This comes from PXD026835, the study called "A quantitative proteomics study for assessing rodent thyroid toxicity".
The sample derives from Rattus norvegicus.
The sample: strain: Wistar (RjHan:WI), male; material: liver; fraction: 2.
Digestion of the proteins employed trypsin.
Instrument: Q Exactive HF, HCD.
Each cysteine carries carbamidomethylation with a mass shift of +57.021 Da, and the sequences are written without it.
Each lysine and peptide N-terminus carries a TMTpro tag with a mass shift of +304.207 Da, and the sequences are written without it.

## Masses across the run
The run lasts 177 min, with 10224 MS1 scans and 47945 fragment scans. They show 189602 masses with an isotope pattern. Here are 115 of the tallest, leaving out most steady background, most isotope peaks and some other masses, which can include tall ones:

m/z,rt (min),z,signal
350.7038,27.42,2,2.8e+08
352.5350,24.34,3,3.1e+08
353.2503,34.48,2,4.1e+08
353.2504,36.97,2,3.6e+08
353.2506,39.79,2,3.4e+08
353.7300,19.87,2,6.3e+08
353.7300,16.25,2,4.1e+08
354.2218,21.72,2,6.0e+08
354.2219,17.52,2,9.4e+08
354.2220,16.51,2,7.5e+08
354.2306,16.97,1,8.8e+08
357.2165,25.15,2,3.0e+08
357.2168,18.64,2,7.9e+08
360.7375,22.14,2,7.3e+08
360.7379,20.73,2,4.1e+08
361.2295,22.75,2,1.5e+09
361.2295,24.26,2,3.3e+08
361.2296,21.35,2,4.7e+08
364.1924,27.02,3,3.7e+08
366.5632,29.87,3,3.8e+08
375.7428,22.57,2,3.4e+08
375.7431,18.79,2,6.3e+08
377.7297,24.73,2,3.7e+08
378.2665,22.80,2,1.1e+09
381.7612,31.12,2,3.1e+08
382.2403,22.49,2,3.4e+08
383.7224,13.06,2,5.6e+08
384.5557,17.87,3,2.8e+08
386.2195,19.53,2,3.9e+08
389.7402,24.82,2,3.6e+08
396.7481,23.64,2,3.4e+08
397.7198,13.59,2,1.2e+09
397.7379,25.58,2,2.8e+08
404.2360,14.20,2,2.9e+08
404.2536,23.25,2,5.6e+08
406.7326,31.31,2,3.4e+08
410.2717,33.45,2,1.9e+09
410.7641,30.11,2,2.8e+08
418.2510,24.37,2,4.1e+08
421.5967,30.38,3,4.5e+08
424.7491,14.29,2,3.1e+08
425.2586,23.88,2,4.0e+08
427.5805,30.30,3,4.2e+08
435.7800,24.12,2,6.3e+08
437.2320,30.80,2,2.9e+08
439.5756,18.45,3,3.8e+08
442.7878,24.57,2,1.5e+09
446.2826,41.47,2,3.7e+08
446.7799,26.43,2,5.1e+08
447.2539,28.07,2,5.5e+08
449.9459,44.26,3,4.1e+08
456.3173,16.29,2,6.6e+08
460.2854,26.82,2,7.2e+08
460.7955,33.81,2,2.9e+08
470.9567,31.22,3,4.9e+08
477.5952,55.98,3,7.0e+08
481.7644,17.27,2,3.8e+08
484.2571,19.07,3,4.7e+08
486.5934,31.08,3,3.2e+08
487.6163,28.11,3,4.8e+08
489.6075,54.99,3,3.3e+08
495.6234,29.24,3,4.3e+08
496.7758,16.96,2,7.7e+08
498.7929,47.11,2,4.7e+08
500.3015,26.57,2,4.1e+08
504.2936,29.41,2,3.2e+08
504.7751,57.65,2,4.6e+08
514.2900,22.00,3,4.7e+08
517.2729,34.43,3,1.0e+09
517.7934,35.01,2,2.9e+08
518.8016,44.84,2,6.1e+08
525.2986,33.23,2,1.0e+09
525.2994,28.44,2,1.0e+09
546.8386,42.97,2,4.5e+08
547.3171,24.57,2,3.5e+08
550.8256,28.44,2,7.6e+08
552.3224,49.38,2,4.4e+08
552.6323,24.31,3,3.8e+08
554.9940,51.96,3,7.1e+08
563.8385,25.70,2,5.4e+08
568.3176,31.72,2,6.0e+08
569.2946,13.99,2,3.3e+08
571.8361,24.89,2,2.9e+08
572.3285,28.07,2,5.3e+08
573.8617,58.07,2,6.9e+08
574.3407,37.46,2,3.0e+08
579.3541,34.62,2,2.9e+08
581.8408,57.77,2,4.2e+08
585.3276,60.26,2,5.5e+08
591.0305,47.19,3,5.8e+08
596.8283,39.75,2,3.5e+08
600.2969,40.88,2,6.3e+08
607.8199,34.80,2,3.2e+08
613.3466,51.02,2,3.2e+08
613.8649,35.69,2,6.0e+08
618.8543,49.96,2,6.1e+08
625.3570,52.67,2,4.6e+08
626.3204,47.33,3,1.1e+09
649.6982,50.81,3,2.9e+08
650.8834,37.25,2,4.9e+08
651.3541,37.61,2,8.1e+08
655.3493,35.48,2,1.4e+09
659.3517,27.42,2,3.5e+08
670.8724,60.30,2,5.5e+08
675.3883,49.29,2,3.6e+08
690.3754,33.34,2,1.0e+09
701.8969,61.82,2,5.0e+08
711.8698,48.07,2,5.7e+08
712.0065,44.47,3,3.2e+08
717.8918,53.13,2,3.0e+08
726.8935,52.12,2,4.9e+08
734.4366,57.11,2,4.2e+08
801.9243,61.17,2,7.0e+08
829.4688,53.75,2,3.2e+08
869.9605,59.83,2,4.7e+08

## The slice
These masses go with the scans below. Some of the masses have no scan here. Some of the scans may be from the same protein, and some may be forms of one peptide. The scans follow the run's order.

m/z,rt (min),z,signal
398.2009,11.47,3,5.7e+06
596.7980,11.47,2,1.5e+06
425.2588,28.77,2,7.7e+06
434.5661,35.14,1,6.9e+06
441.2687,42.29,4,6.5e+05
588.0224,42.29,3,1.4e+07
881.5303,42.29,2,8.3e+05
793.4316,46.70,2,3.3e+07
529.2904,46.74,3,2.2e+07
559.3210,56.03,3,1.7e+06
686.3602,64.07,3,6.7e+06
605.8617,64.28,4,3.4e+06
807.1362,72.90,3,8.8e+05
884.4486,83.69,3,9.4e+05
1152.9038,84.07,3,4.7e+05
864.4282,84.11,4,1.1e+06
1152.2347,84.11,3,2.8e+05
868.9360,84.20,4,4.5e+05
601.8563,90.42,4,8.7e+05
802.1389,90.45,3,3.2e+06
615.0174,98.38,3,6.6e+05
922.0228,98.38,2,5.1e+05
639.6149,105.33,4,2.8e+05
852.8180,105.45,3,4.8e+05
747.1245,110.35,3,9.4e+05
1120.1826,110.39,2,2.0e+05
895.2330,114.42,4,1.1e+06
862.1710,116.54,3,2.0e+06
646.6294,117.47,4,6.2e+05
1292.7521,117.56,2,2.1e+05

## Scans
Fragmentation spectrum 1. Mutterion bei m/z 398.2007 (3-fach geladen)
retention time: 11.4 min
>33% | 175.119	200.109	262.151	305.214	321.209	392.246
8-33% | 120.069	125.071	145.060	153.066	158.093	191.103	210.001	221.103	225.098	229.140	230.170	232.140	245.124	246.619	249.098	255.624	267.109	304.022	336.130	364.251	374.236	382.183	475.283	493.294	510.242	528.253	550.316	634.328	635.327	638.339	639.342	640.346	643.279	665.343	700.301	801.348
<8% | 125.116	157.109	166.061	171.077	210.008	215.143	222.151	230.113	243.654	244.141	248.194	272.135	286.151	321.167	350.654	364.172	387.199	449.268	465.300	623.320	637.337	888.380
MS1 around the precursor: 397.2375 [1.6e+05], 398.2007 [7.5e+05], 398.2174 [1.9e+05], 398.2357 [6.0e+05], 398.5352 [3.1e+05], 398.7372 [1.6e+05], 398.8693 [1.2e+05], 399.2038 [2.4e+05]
Hits:
* STGDEHSR	99%
Fragment matches:
y1+: 175.119
y2+: 262.151
y3++: 200.109
y4+: 528.253
y5+: 643.279
y6+: 700.301
y6++: 350.654
y7+: 801.348
b1+: 392.246
b2+: 493.294
b3+: 550.316
b4+: 665.343
y1-H2O+: 157.109
y1-NH3+: 158.093
y2-H2O+: 244.141
y2-NH3+: 245.124
y3-NH3+: 382.183
y3-H2O++: 191.103
y4-H2O+: 510.242
y4-H2O++: 255.624
b2-H2O+: 475.283
a1+: 364.251
a2+: 465.300
int. HS: 225.098
int. EH-H2O: 249.098
int. EH: 267.109
cleaved tag: 305.214

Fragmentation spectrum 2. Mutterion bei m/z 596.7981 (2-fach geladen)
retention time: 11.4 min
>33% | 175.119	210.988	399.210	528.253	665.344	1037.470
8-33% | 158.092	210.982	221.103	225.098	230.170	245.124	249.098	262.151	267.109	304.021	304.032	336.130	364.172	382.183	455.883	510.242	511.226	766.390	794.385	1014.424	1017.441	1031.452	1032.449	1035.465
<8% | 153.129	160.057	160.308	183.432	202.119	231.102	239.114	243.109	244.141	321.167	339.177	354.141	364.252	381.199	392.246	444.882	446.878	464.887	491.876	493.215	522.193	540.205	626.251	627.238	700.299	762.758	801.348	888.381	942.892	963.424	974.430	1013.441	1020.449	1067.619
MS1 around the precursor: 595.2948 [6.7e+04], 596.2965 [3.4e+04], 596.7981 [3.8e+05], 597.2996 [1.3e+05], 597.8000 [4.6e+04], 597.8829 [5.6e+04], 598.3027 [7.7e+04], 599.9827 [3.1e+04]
The same neutral mass as scan 1, at another charge and at about the same time. Recurring here: scan 1's b1+, b4+, y1+, y2+, y4+, y6+ and y7+.
Hits:
* STGDEHSR	99%
Fragment matches:
y1+: 175.119
y2+: 262.151
y3+: 399.210
y4+: 528.253
y6+: 700.299
y7+: 801.348
b1+: 392.246
b4+: 665.344
b5+: 794.385
y1-NH3+: 158.092
y2-H2O+: 244.141
y2-NH3+: 245.124
y3-H2O+: 381.199
y3-NH3+: 382.183
y4-H2O+: 510.242
y4-NH3+: 511.226
y5-NH3+: 626.251
a1+: 364.252
a5+: 766.390
int. HS: 225.098
int. EH-CO: 239.114
int. EH-H2O: 249.098
int. EH: 267.109
int. EHS-H2O: 336.130
int. EHS: 354.141

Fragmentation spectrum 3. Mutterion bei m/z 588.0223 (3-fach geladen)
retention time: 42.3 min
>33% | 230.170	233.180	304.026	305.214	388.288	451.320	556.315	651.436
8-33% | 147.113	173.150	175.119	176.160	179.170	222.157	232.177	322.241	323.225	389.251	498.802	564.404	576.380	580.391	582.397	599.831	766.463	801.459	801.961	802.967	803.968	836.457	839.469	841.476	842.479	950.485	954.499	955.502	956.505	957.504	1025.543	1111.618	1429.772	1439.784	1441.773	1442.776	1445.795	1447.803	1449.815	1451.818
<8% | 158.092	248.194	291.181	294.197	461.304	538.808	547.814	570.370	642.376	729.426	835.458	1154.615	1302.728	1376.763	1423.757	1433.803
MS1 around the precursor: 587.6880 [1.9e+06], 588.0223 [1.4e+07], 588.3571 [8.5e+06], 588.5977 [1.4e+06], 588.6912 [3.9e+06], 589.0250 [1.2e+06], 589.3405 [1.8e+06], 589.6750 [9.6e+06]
Hits:
* KGSDDSIK	99%
Fragment matches:
y1+: 451.320
y2+: 564.404
y3+: 651.436
y4+: 766.463
y7+: 1025.543
b4++: 498.802
b5+: 1111.618
b5++: 556.315
b6++: 599.831
cleaved tag: 305.214

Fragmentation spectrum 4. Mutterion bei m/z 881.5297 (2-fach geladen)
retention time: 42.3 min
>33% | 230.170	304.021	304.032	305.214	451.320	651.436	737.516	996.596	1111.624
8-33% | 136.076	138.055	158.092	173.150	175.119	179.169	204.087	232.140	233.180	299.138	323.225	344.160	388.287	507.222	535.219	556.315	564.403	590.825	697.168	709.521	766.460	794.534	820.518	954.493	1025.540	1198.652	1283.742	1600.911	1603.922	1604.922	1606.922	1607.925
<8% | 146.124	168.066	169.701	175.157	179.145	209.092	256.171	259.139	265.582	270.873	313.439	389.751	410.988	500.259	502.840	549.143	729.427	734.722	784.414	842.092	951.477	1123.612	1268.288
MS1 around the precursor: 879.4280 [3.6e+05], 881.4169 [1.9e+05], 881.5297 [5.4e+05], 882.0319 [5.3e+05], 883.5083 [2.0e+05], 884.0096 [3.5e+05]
The same neutral mass as scan 3, at another charge and at about the same time. Shared peaks include that scan's b5+, b5++, y1+, y2+, y3+, y4+ and y7+.
Hits:
* KGSDDSIK	99%
Fragment matches:
y1+: 451.320
y2+: 564.403
y3+: 651.436
y4+: 766.460
y7+: 1025.540
b1+: 737.516
b2+: 794.534
b4+: 996.596
b5+: 1111.624
b5++: 556.315
b6+: 1198.652
b6-H2O++: 590.825
a1+: 709.521
cleaved tag: 305.214

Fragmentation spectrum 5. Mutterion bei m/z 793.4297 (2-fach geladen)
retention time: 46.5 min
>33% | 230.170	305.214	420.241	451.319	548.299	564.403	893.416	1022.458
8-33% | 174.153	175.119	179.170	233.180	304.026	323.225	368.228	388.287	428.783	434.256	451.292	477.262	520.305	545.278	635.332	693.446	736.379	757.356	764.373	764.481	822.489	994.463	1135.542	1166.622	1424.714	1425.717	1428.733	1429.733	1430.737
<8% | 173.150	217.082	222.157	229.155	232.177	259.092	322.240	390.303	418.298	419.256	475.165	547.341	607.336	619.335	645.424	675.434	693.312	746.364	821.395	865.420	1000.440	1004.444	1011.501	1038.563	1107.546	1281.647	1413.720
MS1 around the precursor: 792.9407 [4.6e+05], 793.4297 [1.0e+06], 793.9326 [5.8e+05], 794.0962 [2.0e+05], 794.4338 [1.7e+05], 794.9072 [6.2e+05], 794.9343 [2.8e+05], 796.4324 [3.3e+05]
Hits:
* DGASEEEIK	99%
Fragment matches:
y1+: 451.319
y2+: 564.403
y3+: 693.446
y4+: 822.489
y6+: 1038.563
y8+: 1166.622
b1+: 420.241
b2+: 477.262
b3+: 548.299
b4+: 635.332
b5+: 764.373
b6+: 893.416
b7+: 1022.458
b8+: 1135.542
y3-H2O+: 675.434
b5-H2O+: 746.364
b7-H2O+: 1004.444
a3+: 520.305
a4+: 607.336
a5+: 736.379
a6+: 865.420
a7+: 994.463
a8+: 1107.546
int. SE: 217.082
int. EE: 259.092
int. SEEE: 475.165
cleaved tag: 305.214

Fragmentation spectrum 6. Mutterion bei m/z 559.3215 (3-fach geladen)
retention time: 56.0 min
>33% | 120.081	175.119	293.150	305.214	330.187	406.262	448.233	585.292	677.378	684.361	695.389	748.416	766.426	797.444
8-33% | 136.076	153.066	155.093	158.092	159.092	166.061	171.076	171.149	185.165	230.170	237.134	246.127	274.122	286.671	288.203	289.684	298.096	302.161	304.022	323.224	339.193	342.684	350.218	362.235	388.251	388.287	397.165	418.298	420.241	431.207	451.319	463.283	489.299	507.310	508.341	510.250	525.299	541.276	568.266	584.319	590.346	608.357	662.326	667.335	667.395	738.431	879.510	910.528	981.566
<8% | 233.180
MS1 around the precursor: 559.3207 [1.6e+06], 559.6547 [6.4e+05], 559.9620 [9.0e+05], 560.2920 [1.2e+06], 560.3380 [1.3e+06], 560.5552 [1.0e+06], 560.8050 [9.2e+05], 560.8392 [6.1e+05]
Hits:
* TTTSAIIVHCLR	99%
Fragment matches:
y1+: 175.119
y2+: 288.203
y3+: 448.233
y4+: 585.292
y4++: 293.150
y5+: 684.361
y5++: 342.684
y6+: 797.444
y7+: 910.528
y8+: 981.566
b1+: 406.262
b2+: 507.310
b3+: 608.357
b4+: 695.389
b5+: 766.426
b6+: 879.510
y1-NH3+: 158.092
y3-NH3+: 431.207
y4-NH3+: 568.266
y5-NH3+: 667.335
b2-H2O+: 489.299
b3-H2O+: 590.346
b4-H2O+: 677.378
b5-H2O+: 748.416
a4+: 667.395
a5+: 738.431
int. VH: 237.134
int. CL-CO: 246.127
int. CL: 274.122
int. HC: 298.096
int. IVH: 350.218
int. VHC: 397.165
int. IVHC: 510.250
cleaved tag: 305.214

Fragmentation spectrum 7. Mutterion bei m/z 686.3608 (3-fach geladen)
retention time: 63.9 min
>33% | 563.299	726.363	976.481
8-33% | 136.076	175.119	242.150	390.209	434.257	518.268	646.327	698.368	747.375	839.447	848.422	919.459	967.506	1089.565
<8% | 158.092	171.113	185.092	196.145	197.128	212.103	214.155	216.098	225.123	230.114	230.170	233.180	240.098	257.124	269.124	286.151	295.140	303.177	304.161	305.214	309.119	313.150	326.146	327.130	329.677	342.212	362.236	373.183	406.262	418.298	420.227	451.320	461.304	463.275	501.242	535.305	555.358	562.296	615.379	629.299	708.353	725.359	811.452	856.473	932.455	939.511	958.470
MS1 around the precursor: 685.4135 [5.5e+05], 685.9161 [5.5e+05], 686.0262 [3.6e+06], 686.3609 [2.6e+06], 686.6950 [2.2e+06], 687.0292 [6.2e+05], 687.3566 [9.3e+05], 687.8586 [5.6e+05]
Hits:
* EEYLQIGATTQQSQR selected as M+1	99%
Fragment matches:
y1+: 175.119
y2+: 303.177
y3+: 390.209
y4+: 518.268
y5+: 646.327
y6+: 747.375
y7+: 848.422
y8+: 919.459
y9+: 976.481
y10+: 1089.565
b1+: 434.257
b2+: 563.299
b3+: 726.363
b4+: 839.447
b5+: 967.506
y1-NH3+: 158.092
y2-NH3+: 286.151
y3-NH3+: 373.183
y4-NH3+: 501.242
y5-NH3+: 629.299
y9-H2O+: 958.470
b3-H2O+: 708.353
a1+: 406.262
a2+: 535.305
a3+: 698.368
a4+: 811.452
a5+: 939.511
int. IG: 171.113
int. TQ-H2O: 212.103
int. LQ-CO: 214.155
int. QS: 216.098
int. TQ: 230.114
int. LQ: 242.150
int. QQ: 257.124
Imm-Y: 136.076
cleaved tag: 305.214

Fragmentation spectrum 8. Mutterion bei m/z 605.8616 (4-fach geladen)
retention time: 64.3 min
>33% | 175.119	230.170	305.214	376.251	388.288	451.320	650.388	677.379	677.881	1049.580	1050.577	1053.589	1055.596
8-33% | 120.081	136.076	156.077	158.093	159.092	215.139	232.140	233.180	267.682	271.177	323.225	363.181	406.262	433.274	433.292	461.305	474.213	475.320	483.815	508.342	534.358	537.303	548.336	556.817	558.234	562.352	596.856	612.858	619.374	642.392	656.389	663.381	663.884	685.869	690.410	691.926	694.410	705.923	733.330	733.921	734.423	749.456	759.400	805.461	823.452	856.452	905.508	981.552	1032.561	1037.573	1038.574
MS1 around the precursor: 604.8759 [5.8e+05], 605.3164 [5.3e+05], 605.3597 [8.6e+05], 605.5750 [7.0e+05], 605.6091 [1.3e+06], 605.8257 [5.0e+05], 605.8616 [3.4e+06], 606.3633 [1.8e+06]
Hits:
* QKTEEELLEIM[Oxidation]K selected as M+1	65%
Fragment matches:
y1+: 451.320
b1+: 433.274
b2++: 433.292
b3++: 483.815
b4++: 548.336
b5++: 612.858
b6++: 677.379
b7++: 733.921
y2-CH4SO+: 534.358
y3-NH3+: 694.410
y4-NH3+: 823.452
cleaved tag: 305.214
b6++ isotope: 677.881
b7++ isotope: 734.423

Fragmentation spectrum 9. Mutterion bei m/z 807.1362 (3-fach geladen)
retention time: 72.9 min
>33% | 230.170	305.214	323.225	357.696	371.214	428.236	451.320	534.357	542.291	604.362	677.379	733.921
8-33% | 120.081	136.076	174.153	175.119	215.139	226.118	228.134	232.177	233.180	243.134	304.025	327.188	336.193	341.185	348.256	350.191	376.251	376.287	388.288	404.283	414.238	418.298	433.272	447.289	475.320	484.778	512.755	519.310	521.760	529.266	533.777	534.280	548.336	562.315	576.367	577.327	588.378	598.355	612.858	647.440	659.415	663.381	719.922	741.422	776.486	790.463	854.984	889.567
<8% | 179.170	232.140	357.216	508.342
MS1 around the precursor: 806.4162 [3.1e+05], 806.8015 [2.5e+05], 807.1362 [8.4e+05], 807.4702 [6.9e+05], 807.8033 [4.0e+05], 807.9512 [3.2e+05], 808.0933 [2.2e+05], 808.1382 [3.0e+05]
Hits:
* QKTEEELLEIM[Oxidation]K	99%
Fragment matches:
y1+: 451.320
y2+: 598.355
b1+: 433.272
b4++: 548.336
b5++: 612.858
b6++: 677.379
b7++: 733.921
b8++: 790.463
b9++: 854.984
y2-CH4SO+: 534.357
y3-CH4SO+: 647.440
y4-CH4SO+: 776.486
y5-CH4SO+: 889.567
cleaved tag: 305.214

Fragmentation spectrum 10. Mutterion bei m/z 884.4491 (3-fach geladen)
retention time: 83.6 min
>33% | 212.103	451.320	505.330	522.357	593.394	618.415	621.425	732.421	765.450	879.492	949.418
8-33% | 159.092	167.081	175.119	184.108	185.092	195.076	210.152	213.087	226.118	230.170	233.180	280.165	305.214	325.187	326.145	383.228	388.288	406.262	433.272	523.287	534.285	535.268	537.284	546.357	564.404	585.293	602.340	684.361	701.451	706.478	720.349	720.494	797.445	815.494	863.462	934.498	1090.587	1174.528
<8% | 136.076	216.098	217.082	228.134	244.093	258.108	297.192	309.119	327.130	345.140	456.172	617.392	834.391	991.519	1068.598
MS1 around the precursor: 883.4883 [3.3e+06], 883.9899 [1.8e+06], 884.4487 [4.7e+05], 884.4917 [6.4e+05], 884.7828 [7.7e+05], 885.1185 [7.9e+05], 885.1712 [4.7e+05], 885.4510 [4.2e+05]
Relative to scan 6, this peptide measures about 975.38 Da heavier. Recurring here: scan 6's y1+, y4+, y5+ and y6+.
Hits:
* QIADMAGCETTTSAIIVHCLR	90%
Fragment matches:
y1+: 175.119
y4+: 585.293
y5+: 684.361
y6+: 797.445
y9+: 1068.598
b1+: 433.272
b2+: 546.357
b3+: 617.392
b4+: 732.421
b5+: 863.462
b6+: 934.498
b7+: 991.519
cleaved tag: 305.214

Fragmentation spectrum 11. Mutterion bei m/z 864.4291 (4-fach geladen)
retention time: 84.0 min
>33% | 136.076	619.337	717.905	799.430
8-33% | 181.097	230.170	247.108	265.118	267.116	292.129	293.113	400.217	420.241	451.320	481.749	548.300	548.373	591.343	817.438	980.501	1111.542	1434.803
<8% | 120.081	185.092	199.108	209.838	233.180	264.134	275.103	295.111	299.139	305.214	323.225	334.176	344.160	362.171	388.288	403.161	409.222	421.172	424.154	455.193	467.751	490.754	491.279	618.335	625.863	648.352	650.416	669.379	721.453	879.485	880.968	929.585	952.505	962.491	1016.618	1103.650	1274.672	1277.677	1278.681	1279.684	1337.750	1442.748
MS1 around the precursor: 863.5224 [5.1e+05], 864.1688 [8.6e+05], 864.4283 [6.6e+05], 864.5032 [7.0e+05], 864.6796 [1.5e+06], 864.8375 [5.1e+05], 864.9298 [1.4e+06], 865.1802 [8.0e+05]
Hits:
* DAGAPTYMYEYQYYPSFSSPQRPK	99%
Fragment matches:
y1+: 451.320
y2+: 548.373
y5+: 929.585
y6+: 1016.618
y7+: 1103.650
y8++: 625.863
y9+: 1337.750
y9++: 669.379
y10+: 1434.803
y10++: 717.905
y11++: 799.430
y12++: 880.968
b1+: 420.241
b2+: 491.279
b3+: 548.300
b4+: 619.337
b6+: 817.438
b7+: 980.501
b8+: 1111.542
b7-H2O+: 962.491
a4+: 591.343
a7+: 952.505
int. PT-H2O: 181.097
int. PS: 185.092
int. PT: 199.108
int. TY-H2O: 247.108
int. YQ-CO: 264.134
int. TY: 265.118
int. YM-CO: 267.116
int. YE-H2O: 275.103
int. YQ: 292.129
int. YE: 293.113
int. YM: 295.111
int. PTY-H2O: 344.160
int. PTY: 362.171
int. EYQ-H2O: 403.161
int. EYQ: 421.172
int. MYE: 424.154
int. YQY: 455.193
Imm-F: 120.081
Imm-Y: 136.076
cleaved tag: 305.214

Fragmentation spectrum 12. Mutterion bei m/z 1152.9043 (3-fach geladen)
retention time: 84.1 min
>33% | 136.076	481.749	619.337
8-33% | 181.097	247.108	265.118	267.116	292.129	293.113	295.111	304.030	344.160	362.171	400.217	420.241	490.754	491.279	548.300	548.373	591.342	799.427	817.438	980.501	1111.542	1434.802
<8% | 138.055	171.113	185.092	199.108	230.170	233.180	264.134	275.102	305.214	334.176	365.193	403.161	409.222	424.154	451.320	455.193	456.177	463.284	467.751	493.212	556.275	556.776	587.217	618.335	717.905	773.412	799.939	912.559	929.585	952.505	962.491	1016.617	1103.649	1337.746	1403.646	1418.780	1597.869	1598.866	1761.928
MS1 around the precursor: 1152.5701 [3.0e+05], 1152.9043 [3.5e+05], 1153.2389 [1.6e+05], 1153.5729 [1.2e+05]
Hits:
* DAGAPTYMYEYQYYPSFSSPQRPK selected as M+2	99%
Fragment matches:
y1+: 451.320
y2+: 548.373
y5+: 929.585
y6+: 1016.617
y7+: 1103.649
y9+: 1337.746
y10+: 1434.802
y10++: 717.905
y11+: 1597.869
b1+: 420.241
b2+: 491.279
b3+: 548.300
b4+: 619.337
b6+: 817.438
b7+: 980.501
b8+: 1111.542
b10+: 1403.646
y5-NH3+: 912.559
b7-H2O+: 962.491
a2+: 463.284
a4+: 591.342
a7+: 952.505
int. PT-CO: 171.113
int. PT-H2O: 181.097
int. PS: 185.092
int. PT: 199.108
int. TY-H2O: 247.108
int. YQ-CO: 264.134
int. TY: 265.118
int. YM-CO: 267.116
int. YE-H2O: 275.102
int. YQ: 292.129
int. YE: 293.113
int. YM: 295.111
int. PTY-H2O: 344.160
int. PTY: 362.171
int. MYE: 424.154
int. YQY: 455.193
int. YEY: 456.177
int. PTYM: 493.212
int. YMYE: 587.217
Imm-Y: 136.076
cleaved tag: 305.214
y11+ isotope: 1598.866

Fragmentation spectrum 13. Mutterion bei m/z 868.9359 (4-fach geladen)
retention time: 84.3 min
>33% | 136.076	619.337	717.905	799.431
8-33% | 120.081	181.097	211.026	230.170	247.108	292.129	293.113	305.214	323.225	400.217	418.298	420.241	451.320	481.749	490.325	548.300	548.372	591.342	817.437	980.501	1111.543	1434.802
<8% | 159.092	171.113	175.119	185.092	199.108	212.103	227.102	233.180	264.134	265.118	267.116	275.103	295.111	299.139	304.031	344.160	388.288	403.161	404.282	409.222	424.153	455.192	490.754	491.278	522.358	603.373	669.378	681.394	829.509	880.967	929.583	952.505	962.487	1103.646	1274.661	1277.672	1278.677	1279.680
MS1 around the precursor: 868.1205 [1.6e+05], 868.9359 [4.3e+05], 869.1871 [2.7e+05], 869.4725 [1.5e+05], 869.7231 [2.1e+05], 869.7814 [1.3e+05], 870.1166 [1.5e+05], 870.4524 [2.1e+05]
Hits:
* DAGAPTYM[Oxidation]YEYQYYPSFSSPQRPK selected as M+2	90%
Fragment matches:
y1+: 451.320
y2+: 548.372
y5+: 929.583
y7+: 1103.646
y9++: 669.378
y10+: 1434.802
y10++: 717.905
y11++: 799.431
y12++: 880.967
b1+: 420.241
b2+: 491.278
b3+: 548.300
b4+: 619.337
b6+: 817.437
b7+: 980.501
b7-H2O+: 962.487
a4+: 591.342
a7+: 952.505
int. PT-CO: 171.113
int. PT-H2O: 181.097
int. PS: 185.092
int. PT: 199.108
int. TY-H2O: 247.108
int. YQ-CO: 264.134
int. TY: 265.118
int. YE-H2O: 275.103
int. YQ: 292.129
int. YE: 293.113
int. YQY: 455.192
Imm-F: 120.081
Imm-Y: 136.076
cleaved tag: 305.214

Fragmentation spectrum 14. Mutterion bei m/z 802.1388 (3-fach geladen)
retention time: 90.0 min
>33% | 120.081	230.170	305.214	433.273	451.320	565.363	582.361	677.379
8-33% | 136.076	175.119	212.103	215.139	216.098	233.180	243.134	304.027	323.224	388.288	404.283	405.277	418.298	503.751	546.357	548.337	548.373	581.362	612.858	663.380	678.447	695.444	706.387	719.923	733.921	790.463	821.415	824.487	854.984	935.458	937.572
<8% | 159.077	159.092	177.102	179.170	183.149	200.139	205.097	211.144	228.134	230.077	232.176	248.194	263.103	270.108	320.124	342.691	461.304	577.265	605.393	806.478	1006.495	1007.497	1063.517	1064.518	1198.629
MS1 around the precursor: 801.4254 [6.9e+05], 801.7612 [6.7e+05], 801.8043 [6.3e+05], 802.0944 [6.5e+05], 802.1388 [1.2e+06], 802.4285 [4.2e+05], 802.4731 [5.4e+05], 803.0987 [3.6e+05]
Hits:
* QKTEEELLEIMK selected as M+1	99%
Fragment matches:
y1+: 451.320
y2+: 582.361
y3+: 695.444
y4+: 824.487
y5+: 937.572
b1+: 433.273
b4++: 548.337
b5++: 612.858
b6++: 677.379
b7++: 733.921
b8++: 790.463
b9++: 854.984
y4-H2O+: 806.478
a1+: 405.277
cleaved tag: 305.214

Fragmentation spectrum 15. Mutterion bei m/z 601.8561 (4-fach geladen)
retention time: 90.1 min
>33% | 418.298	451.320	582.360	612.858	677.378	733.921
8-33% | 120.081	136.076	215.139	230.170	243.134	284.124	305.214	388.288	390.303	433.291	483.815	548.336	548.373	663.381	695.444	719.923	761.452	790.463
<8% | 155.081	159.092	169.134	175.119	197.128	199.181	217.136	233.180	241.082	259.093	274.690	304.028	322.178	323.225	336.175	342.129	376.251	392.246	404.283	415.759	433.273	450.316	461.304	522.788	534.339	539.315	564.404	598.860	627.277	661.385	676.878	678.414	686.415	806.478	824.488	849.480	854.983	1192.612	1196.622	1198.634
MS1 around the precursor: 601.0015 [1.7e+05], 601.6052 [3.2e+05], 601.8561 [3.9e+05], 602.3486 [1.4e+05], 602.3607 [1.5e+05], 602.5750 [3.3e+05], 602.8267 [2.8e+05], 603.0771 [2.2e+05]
Hits:
* QKTEEELLEIMK selected as M+1	99%
Fragment matches:
y1+: 451.320
y2+: 582.360
y3+: 695.444
y4+: 824.488
b1+: 433.273
b2++: 433.291
b3++: 483.815
b4++: 548.336
b5++: 612.858
b6++: 677.378
b7++: 733.921
b8++: 790.463
b9++: 854.983
y3-NH3+: 678.414
y4-H2O+: 806.478
int. EL-CO: 215.139
int. EE-H2O: 241.082
int. EL: 243.134
int. EE: 259.093
cleaved tag: 305.214

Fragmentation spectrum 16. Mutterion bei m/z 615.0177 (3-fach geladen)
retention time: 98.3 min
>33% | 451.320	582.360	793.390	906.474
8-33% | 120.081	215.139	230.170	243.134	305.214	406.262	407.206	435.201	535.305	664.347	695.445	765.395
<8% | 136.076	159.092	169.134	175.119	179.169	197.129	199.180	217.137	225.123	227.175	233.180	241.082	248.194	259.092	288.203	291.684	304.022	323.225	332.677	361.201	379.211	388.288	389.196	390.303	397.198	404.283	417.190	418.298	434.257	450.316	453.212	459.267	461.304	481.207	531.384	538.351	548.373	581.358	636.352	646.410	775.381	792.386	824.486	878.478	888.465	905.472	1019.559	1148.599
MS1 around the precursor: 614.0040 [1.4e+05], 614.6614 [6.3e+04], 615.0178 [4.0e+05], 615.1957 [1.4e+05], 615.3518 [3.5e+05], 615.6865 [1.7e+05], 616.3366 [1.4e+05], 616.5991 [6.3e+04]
Hits:
* TEEELLEIMK	99%
Fragment matches:
y1+: 451.320
y2+: 582.360
y2++: 291.684
y3+: 695.445
y4+: 824.486
b1+: 406.262
b2+: 535.305
b3+: 664.347
b4+: 793.390
b5+: 906.474
b6+: 1019.559
b7+: 1148.599
b4-H2O+: 775.381
b5-H2O+: 888.465
a3+: 636.352
a4+: 765.395
a5+: 878.478
int. LL-CO: 199.180
int. EL-CO: 215.139
int. EL-H2O: 225.123
int. LL: 227.175
int. EE-H2O: 241.082
int. EL: 243.134
int. EE: 259.092
cleaved tag: 305.214

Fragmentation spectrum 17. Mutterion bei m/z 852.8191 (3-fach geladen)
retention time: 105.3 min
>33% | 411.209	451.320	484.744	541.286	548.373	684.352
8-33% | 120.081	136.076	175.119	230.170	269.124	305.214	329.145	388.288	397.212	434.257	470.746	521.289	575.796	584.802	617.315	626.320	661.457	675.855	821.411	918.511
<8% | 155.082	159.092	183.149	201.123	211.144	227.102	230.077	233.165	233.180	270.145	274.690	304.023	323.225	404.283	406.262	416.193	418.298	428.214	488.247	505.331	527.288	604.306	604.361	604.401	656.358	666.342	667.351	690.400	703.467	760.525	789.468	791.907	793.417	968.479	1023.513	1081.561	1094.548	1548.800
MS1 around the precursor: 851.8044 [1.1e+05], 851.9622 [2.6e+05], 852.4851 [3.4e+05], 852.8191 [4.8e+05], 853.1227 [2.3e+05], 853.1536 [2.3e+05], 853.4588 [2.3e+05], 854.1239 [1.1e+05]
Hits:
* ESYHFLSTVVDNVVLPK selected as M+1	99%
Fragment matches:
y1+: 451.320
y2+: 548.373
y2++: 274.690
y3+: 661.457
y4+: 760.525
b1+: 434.257
b2+: 521.289
b3+: 684.352
b4+: 821.411
b4++: 411.209
b5+: 968.479
b5++: 484.744
b6+: 1081.561
b6++: 541.286
b7++: 584.802
b11++: 791.907
b3-H2O+: 666.342
b7-H2O++: 575.796
b8-H2O++: 626.320
b9-H2O++: 675.855
a1+: 406.262
a3+: 656.358
a4+: 793.417
int. LP-CO: 183.149
int. LS: 201.123
int. LP: 211.144
int. DN: 230.077
int. VDN: 329.145
int. VVDN: 428.214
Imm-F: 120.081
Imm-Y: 136.076
cleaved tag: 305.214
b3-H2O+ isotope: 667.351

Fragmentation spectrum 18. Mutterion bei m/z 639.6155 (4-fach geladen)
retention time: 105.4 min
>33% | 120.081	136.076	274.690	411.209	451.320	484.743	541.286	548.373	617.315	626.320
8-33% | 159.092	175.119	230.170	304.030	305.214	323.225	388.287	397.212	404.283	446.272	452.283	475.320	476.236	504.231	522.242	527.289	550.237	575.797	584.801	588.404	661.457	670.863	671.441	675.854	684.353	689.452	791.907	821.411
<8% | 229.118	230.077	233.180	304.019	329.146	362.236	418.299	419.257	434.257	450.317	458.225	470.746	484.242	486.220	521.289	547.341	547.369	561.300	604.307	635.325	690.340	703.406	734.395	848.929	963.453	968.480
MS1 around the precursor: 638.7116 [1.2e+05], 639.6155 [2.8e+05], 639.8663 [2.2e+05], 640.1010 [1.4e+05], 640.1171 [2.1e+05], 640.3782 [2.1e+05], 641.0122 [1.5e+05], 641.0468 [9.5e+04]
Hits:
* ESYHFLSTVVDNVVLPK	99%
Fragment matches:
y1+: 451.320
y2+: 548.373
y2++: 274.690
y3+: 661.457
b1+: 434.257
b2+: 521.289
b3+: 684.353
b4+: 821.411
b4++: 411.209
b5+: 968.480
b5++: 484.743
b6++: 541.286
b7++: 584.801
b8++: 635.325
b10++: 734.395
b11++: 791.907
b12++: 848.929
b7-H2O++: 575.797
b8-H2O++: 626.320
b9-H2O++: 675.854
int. DN: 230.077
int. VDN: 329.146
Imm-F: 120.081
Imm-Y: 136.076
cleaved tag: 305.214

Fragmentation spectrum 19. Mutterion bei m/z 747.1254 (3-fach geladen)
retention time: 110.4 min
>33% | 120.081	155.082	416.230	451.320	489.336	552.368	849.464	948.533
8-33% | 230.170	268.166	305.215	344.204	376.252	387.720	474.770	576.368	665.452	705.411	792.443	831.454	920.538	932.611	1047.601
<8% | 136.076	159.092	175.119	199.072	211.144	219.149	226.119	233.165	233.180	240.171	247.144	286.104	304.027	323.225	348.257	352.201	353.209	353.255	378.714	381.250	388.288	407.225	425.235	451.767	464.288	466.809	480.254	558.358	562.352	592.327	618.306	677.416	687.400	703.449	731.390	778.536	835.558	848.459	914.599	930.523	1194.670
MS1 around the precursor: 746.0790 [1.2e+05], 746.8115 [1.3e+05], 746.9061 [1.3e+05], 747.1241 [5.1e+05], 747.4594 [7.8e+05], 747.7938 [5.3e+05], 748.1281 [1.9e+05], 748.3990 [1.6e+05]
Hits:
* AISESGVVFLPGLLTK	99%
Fragment matches:
y1+: 451.320
y2+: 552.368
y3+: 665.452
y4+: 778.536
y5+: 835.558
y6+: 932.611
y6++: 466.809
b1+: 376.252
b2+: 489.336
b3+: 576.368
b4+: 705.411
b5+: 792.443
b6+: 849.464
b7+: 948.533
b8+: 1047.601
b9+: 1194.670
y6-H2O+: 914.599
b3-H2O+: 558.358
b4-H2O+: 687.400
b6-H2O+: 831.454
b7-H2O+: 930.523
a1+: 348.257
a4+: 677.416
a7+: 920.538
int. PG: 155.082
int. LP: 211.144
int. VF-CO: 219.149
int. VF: 247.144
int. LPG: 268.166
int. LPGL: 381.250
Imm-F: 120.081
cleaved tag: 305.215

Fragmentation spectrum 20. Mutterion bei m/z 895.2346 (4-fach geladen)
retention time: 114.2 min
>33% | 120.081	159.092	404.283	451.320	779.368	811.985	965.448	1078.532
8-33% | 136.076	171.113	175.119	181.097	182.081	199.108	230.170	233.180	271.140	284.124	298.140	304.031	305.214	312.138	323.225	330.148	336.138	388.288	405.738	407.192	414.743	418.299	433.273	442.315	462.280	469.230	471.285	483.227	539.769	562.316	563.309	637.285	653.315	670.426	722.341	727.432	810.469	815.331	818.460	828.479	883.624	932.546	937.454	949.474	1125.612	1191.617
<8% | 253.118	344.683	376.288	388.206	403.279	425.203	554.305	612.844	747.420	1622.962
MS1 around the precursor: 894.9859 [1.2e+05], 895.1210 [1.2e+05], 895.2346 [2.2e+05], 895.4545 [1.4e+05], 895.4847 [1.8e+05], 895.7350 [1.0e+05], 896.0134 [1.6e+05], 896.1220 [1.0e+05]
Hits:
* QECGWLLPTMMGFVPADVELDKK selected as M+1	99%
Fragment matches:
y1+: 451.320
y2+: 883.624
y2++: 442.315
y6++: 670.426
y9+: 1622.962
y9++: 811.985
b1+: 433.273
b2+: 562.316
b3+: 722.341
b4+: 779.368
b5+: 965.448
b6+: 1078.532
b7+: 1191.617
a5+: 937.454
int. PAD: 284.124
int. PTM-H2O: 312.138
int. PTM: 330.148
int. MGF: 336.138
Imm-F: 120.081
Imm-W: 159.092
cleaved tag: 305.214

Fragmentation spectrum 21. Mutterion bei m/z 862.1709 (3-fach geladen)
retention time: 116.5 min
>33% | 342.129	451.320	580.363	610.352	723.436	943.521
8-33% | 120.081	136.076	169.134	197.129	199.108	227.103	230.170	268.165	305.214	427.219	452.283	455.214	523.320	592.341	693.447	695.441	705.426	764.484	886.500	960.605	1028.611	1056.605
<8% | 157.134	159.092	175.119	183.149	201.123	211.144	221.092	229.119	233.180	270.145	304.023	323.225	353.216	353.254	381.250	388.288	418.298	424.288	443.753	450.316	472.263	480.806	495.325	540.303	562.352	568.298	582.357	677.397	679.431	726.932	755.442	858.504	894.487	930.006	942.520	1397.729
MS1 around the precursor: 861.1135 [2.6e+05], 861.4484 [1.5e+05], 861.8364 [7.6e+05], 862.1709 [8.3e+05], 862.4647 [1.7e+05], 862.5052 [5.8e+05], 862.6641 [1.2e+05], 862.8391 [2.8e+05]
Hits:
* FASIYGIPEDIIPVAIEK selected as M+1	50%
* FASLYGIPEDIIPVAIEK selected as M+1	50%
Leucine and isoleucine cannot be told apart here.
Fragment matches, taking the likeliest candidate:
y1+: 451.320
y2+: 580.363
y3+: 693.447
y4+: 764.484
y6+: 960.605
y6++: 480.806
b1+: 452.283
b2+: 523.320
b3+: 610.352
b4+: 723.436
b5+: 886.500
b6+: 943.521
b7+: 1056.605
b10+: 1397.729
y2-H2O+: 562.352
y11-H2O++: 755.442
b3-H2O+: 592.341
b4-H2O+: 705.426
a1+: 424.288
a2+: 495.325
a3+: 582.357
a4+: 695.441
a5+: 858.504
a7+: 1028.611
int. PV-CO: 169.134
int. IP-CO: 183.149
int. PV: 197.129
int. PE-CO: 199.108
int. SI: 201.123
int. IP: 211.144
int. YG: 221.092
int. PE: 227.103
int. DI: 229.119
int. GIP: 268.165
int. PED: 342.129
int. IPVA: 381.250
int. IPED: 455.214
int. PEDII: 568.298
Imm-F: 120.081
Imm-Y: 136.076
cleaved tag: 305.214

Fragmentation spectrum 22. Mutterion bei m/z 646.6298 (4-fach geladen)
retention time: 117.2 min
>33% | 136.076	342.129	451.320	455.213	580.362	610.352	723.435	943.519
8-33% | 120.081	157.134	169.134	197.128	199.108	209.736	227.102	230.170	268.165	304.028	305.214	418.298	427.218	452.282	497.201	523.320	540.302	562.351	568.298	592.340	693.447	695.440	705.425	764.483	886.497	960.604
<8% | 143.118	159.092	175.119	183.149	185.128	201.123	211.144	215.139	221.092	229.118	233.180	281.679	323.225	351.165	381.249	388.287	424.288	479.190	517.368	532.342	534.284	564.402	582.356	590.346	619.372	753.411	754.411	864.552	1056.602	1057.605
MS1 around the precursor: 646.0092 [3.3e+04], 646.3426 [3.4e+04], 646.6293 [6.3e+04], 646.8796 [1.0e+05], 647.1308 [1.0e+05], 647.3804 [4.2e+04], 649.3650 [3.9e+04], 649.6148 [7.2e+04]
Hits:
* FASIYGIPEDIIPVAIEK	50%
* FASLYGIPEDIIPVAIEK	50%
Leucine and isoleucine cannot be told apart here.
Fragment matches, taking the likeliest candidate:
y1+: 451.320
y2+: 580.362
y3+: 693.447
y4+: 764.483
y6+: 960.604
b1+: 452.282
b2+: 523.320
b3+: 610.352
b4+: 723.435
b5+: 886.497
b6+: 943.519
b7+: 1056.602
y2-H2O+: 562.351
y2-H2O++: 281.679
y17-H2O++: 1057.605
b3-H2O+: 592.340
b4-H2O+: 705.425
a1+: 424.288
a3+: 582.356
a4+: 695.440
int. AI-CO: 157.134
int. PV-CO: 169.134
int. IP-CO: 183.149
int. AI: 185.128
int. PV: 197.128
int. PE-CO: 199.108
int. SI: 201.123
int. IP: 211.144
int. YG: 221.092
int. PE: 227.102
int. DI: 229.118
int. GIP: 268.165
int. PED: 342.129
int. IPVA: 381.249
int. IPED: 455.213
int. PEDII: 568.298
Imm-F: 120.081
Imm-Y: 136.076
cleaved tag: 305.214

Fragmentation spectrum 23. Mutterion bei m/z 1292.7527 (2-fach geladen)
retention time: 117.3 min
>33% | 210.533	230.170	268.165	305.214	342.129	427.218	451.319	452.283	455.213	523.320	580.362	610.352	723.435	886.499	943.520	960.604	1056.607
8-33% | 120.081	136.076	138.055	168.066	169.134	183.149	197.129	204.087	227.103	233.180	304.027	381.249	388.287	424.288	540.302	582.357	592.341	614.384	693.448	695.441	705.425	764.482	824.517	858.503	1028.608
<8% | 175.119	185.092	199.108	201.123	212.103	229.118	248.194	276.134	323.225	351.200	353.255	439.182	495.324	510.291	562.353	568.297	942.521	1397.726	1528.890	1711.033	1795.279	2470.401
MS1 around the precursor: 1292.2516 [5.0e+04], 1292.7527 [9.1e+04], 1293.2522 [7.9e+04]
Hits:
* FASIYGIPEDIIPVAIEK selected as M+1	50%
* FASLYGIPEDIIPVAIEK selected as M+1	50%
Leucine and isoleucine cannot be told apart here.
Fragment matches, taking the likeliest candidate:
y1+: 451.319
y2+: 580.362
y3+: 693.448
y4+: 764.482
y6+: 960.604
b1+: 452.283
b2+: 523.320
b3+: 610.352
b4+: 723.435
b5+: 886.499
b6+: 943.520
b7+: 1056.607
b10+: 1397.726
y2-H2O+: 562.353
b3-H2O+: 592.341
b4-H2O+: 705.425
a1+: 424.288
a2+: 495.324
a3+: 582.357
a4+: 695.441
a5+: 858.503
a7+: 1028.608
int. PV-CO: 169.134
int. PV: 197.129
int. PE-CO: 199.108
int. SI: 201.123
int. PE: 227.103
int. DI: 229.118
int. GIP: 268.165
int. PED: 342.129
int. IPVA: 381.249
int. IPED: 455.213
int. PVAIE: 510.291
int. PEDII: 568.297
Imm-F: 120.081
Imm-Y: 136.076
cleaved tag: 305.214

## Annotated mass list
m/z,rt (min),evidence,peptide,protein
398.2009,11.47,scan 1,STGDEHSR,Ces1f (or a close relative)
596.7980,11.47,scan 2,STGDEHSR,Ces1f (or a close relative)
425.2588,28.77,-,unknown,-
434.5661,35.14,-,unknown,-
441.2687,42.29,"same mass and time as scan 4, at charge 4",KGSDDSIK,Ces1f
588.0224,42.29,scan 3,KGSDDSIK,Ces1f
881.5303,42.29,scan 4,KGSDDSIK,Ces1f
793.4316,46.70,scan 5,DGASEEEIK,Ces1f (or a close relative)
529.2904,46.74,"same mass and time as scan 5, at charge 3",DGASEEEIK,Ces1f (or a close relative)
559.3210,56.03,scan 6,TTTSAIIVHCLR,Ces1f (or a close relative)
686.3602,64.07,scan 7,EEYLQIGATTQQSQR selected as M+1,Ces1f (or a close relative)
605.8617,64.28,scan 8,QKTEEELLEIM[Oxidation]K selected as M+1 (uncertain),"Ces1f, if the peptide is right"
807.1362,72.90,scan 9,QKTEEELLEIM[Oxidation]K,Ces1f
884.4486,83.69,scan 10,QIADMAGCETTTSAIIVHCLR,Ces1f
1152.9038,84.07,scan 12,DAGAPTYMYEYQYYPSFSSPQRPK selected as M+2,Ces1f
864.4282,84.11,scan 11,DAGAPTYMYEYQYYPSFSSPQRPK,Ces1f
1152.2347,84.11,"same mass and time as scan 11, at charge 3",DAGAPTYMYEYQYYPSFSSPQRPK,Ces1f
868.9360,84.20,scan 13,DAGAPTYM[Oxidation]YEYQYYPSFSSPQRPK selected as M+2,Ces1f
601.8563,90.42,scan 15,QKTEEELLEIMK selected as M+1,Ces1f
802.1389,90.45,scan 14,QKTEEELLEIMK selected as M+1,Ces1f
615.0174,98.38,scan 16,TEEELLEIMK,Ces1f
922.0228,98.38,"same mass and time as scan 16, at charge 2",TEEELLEIMK,Ces1f
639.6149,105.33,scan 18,ESYHFLSTVVDNVVLPK,Ces1f
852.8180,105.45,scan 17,ESYHFLSTVVDNVVLPK selected as M+1,Ces1f
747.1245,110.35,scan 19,AISESGVVFLPGLLTK,Ces1f
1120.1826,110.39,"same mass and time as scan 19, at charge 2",AISESGVVFLPGLLTK,Ces1f
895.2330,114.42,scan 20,QECGWLLPTMMGFVPADVELDKK selected as M+1,Ces1f
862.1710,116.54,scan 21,FASIYGIPEDIIPVAIEK selected as M+1 (I or L uncertain),Ces1f (or a close relative)
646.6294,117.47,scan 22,FASIYGIPEDIIPVAIEK (I or L uncertain),Ces1f (or a close relative)
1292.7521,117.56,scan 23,FASIYGIPEDIIPVAIEK selected as M+1 (I or L uncertain),Ces1f (or a close relative)

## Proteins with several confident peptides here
- Scans 1, 2, 3, 4, 5, 6, 7, 9, 10, 11, 12, 13, 14, 15, 16, 17, 18, 19, 20, 21, 22 and 23: 13 peptides of Liver carboxylesterase 1F (Ces1f, Q64573). These scans cover residues 179-186, 243-258, 266-298, 313-329, 352-374, 383-400, 403-410, 437-460, 481-489 and 522-536 of its 561 residues. 5 of the peptides could also come from a close relative. Scan 8 may belong here too.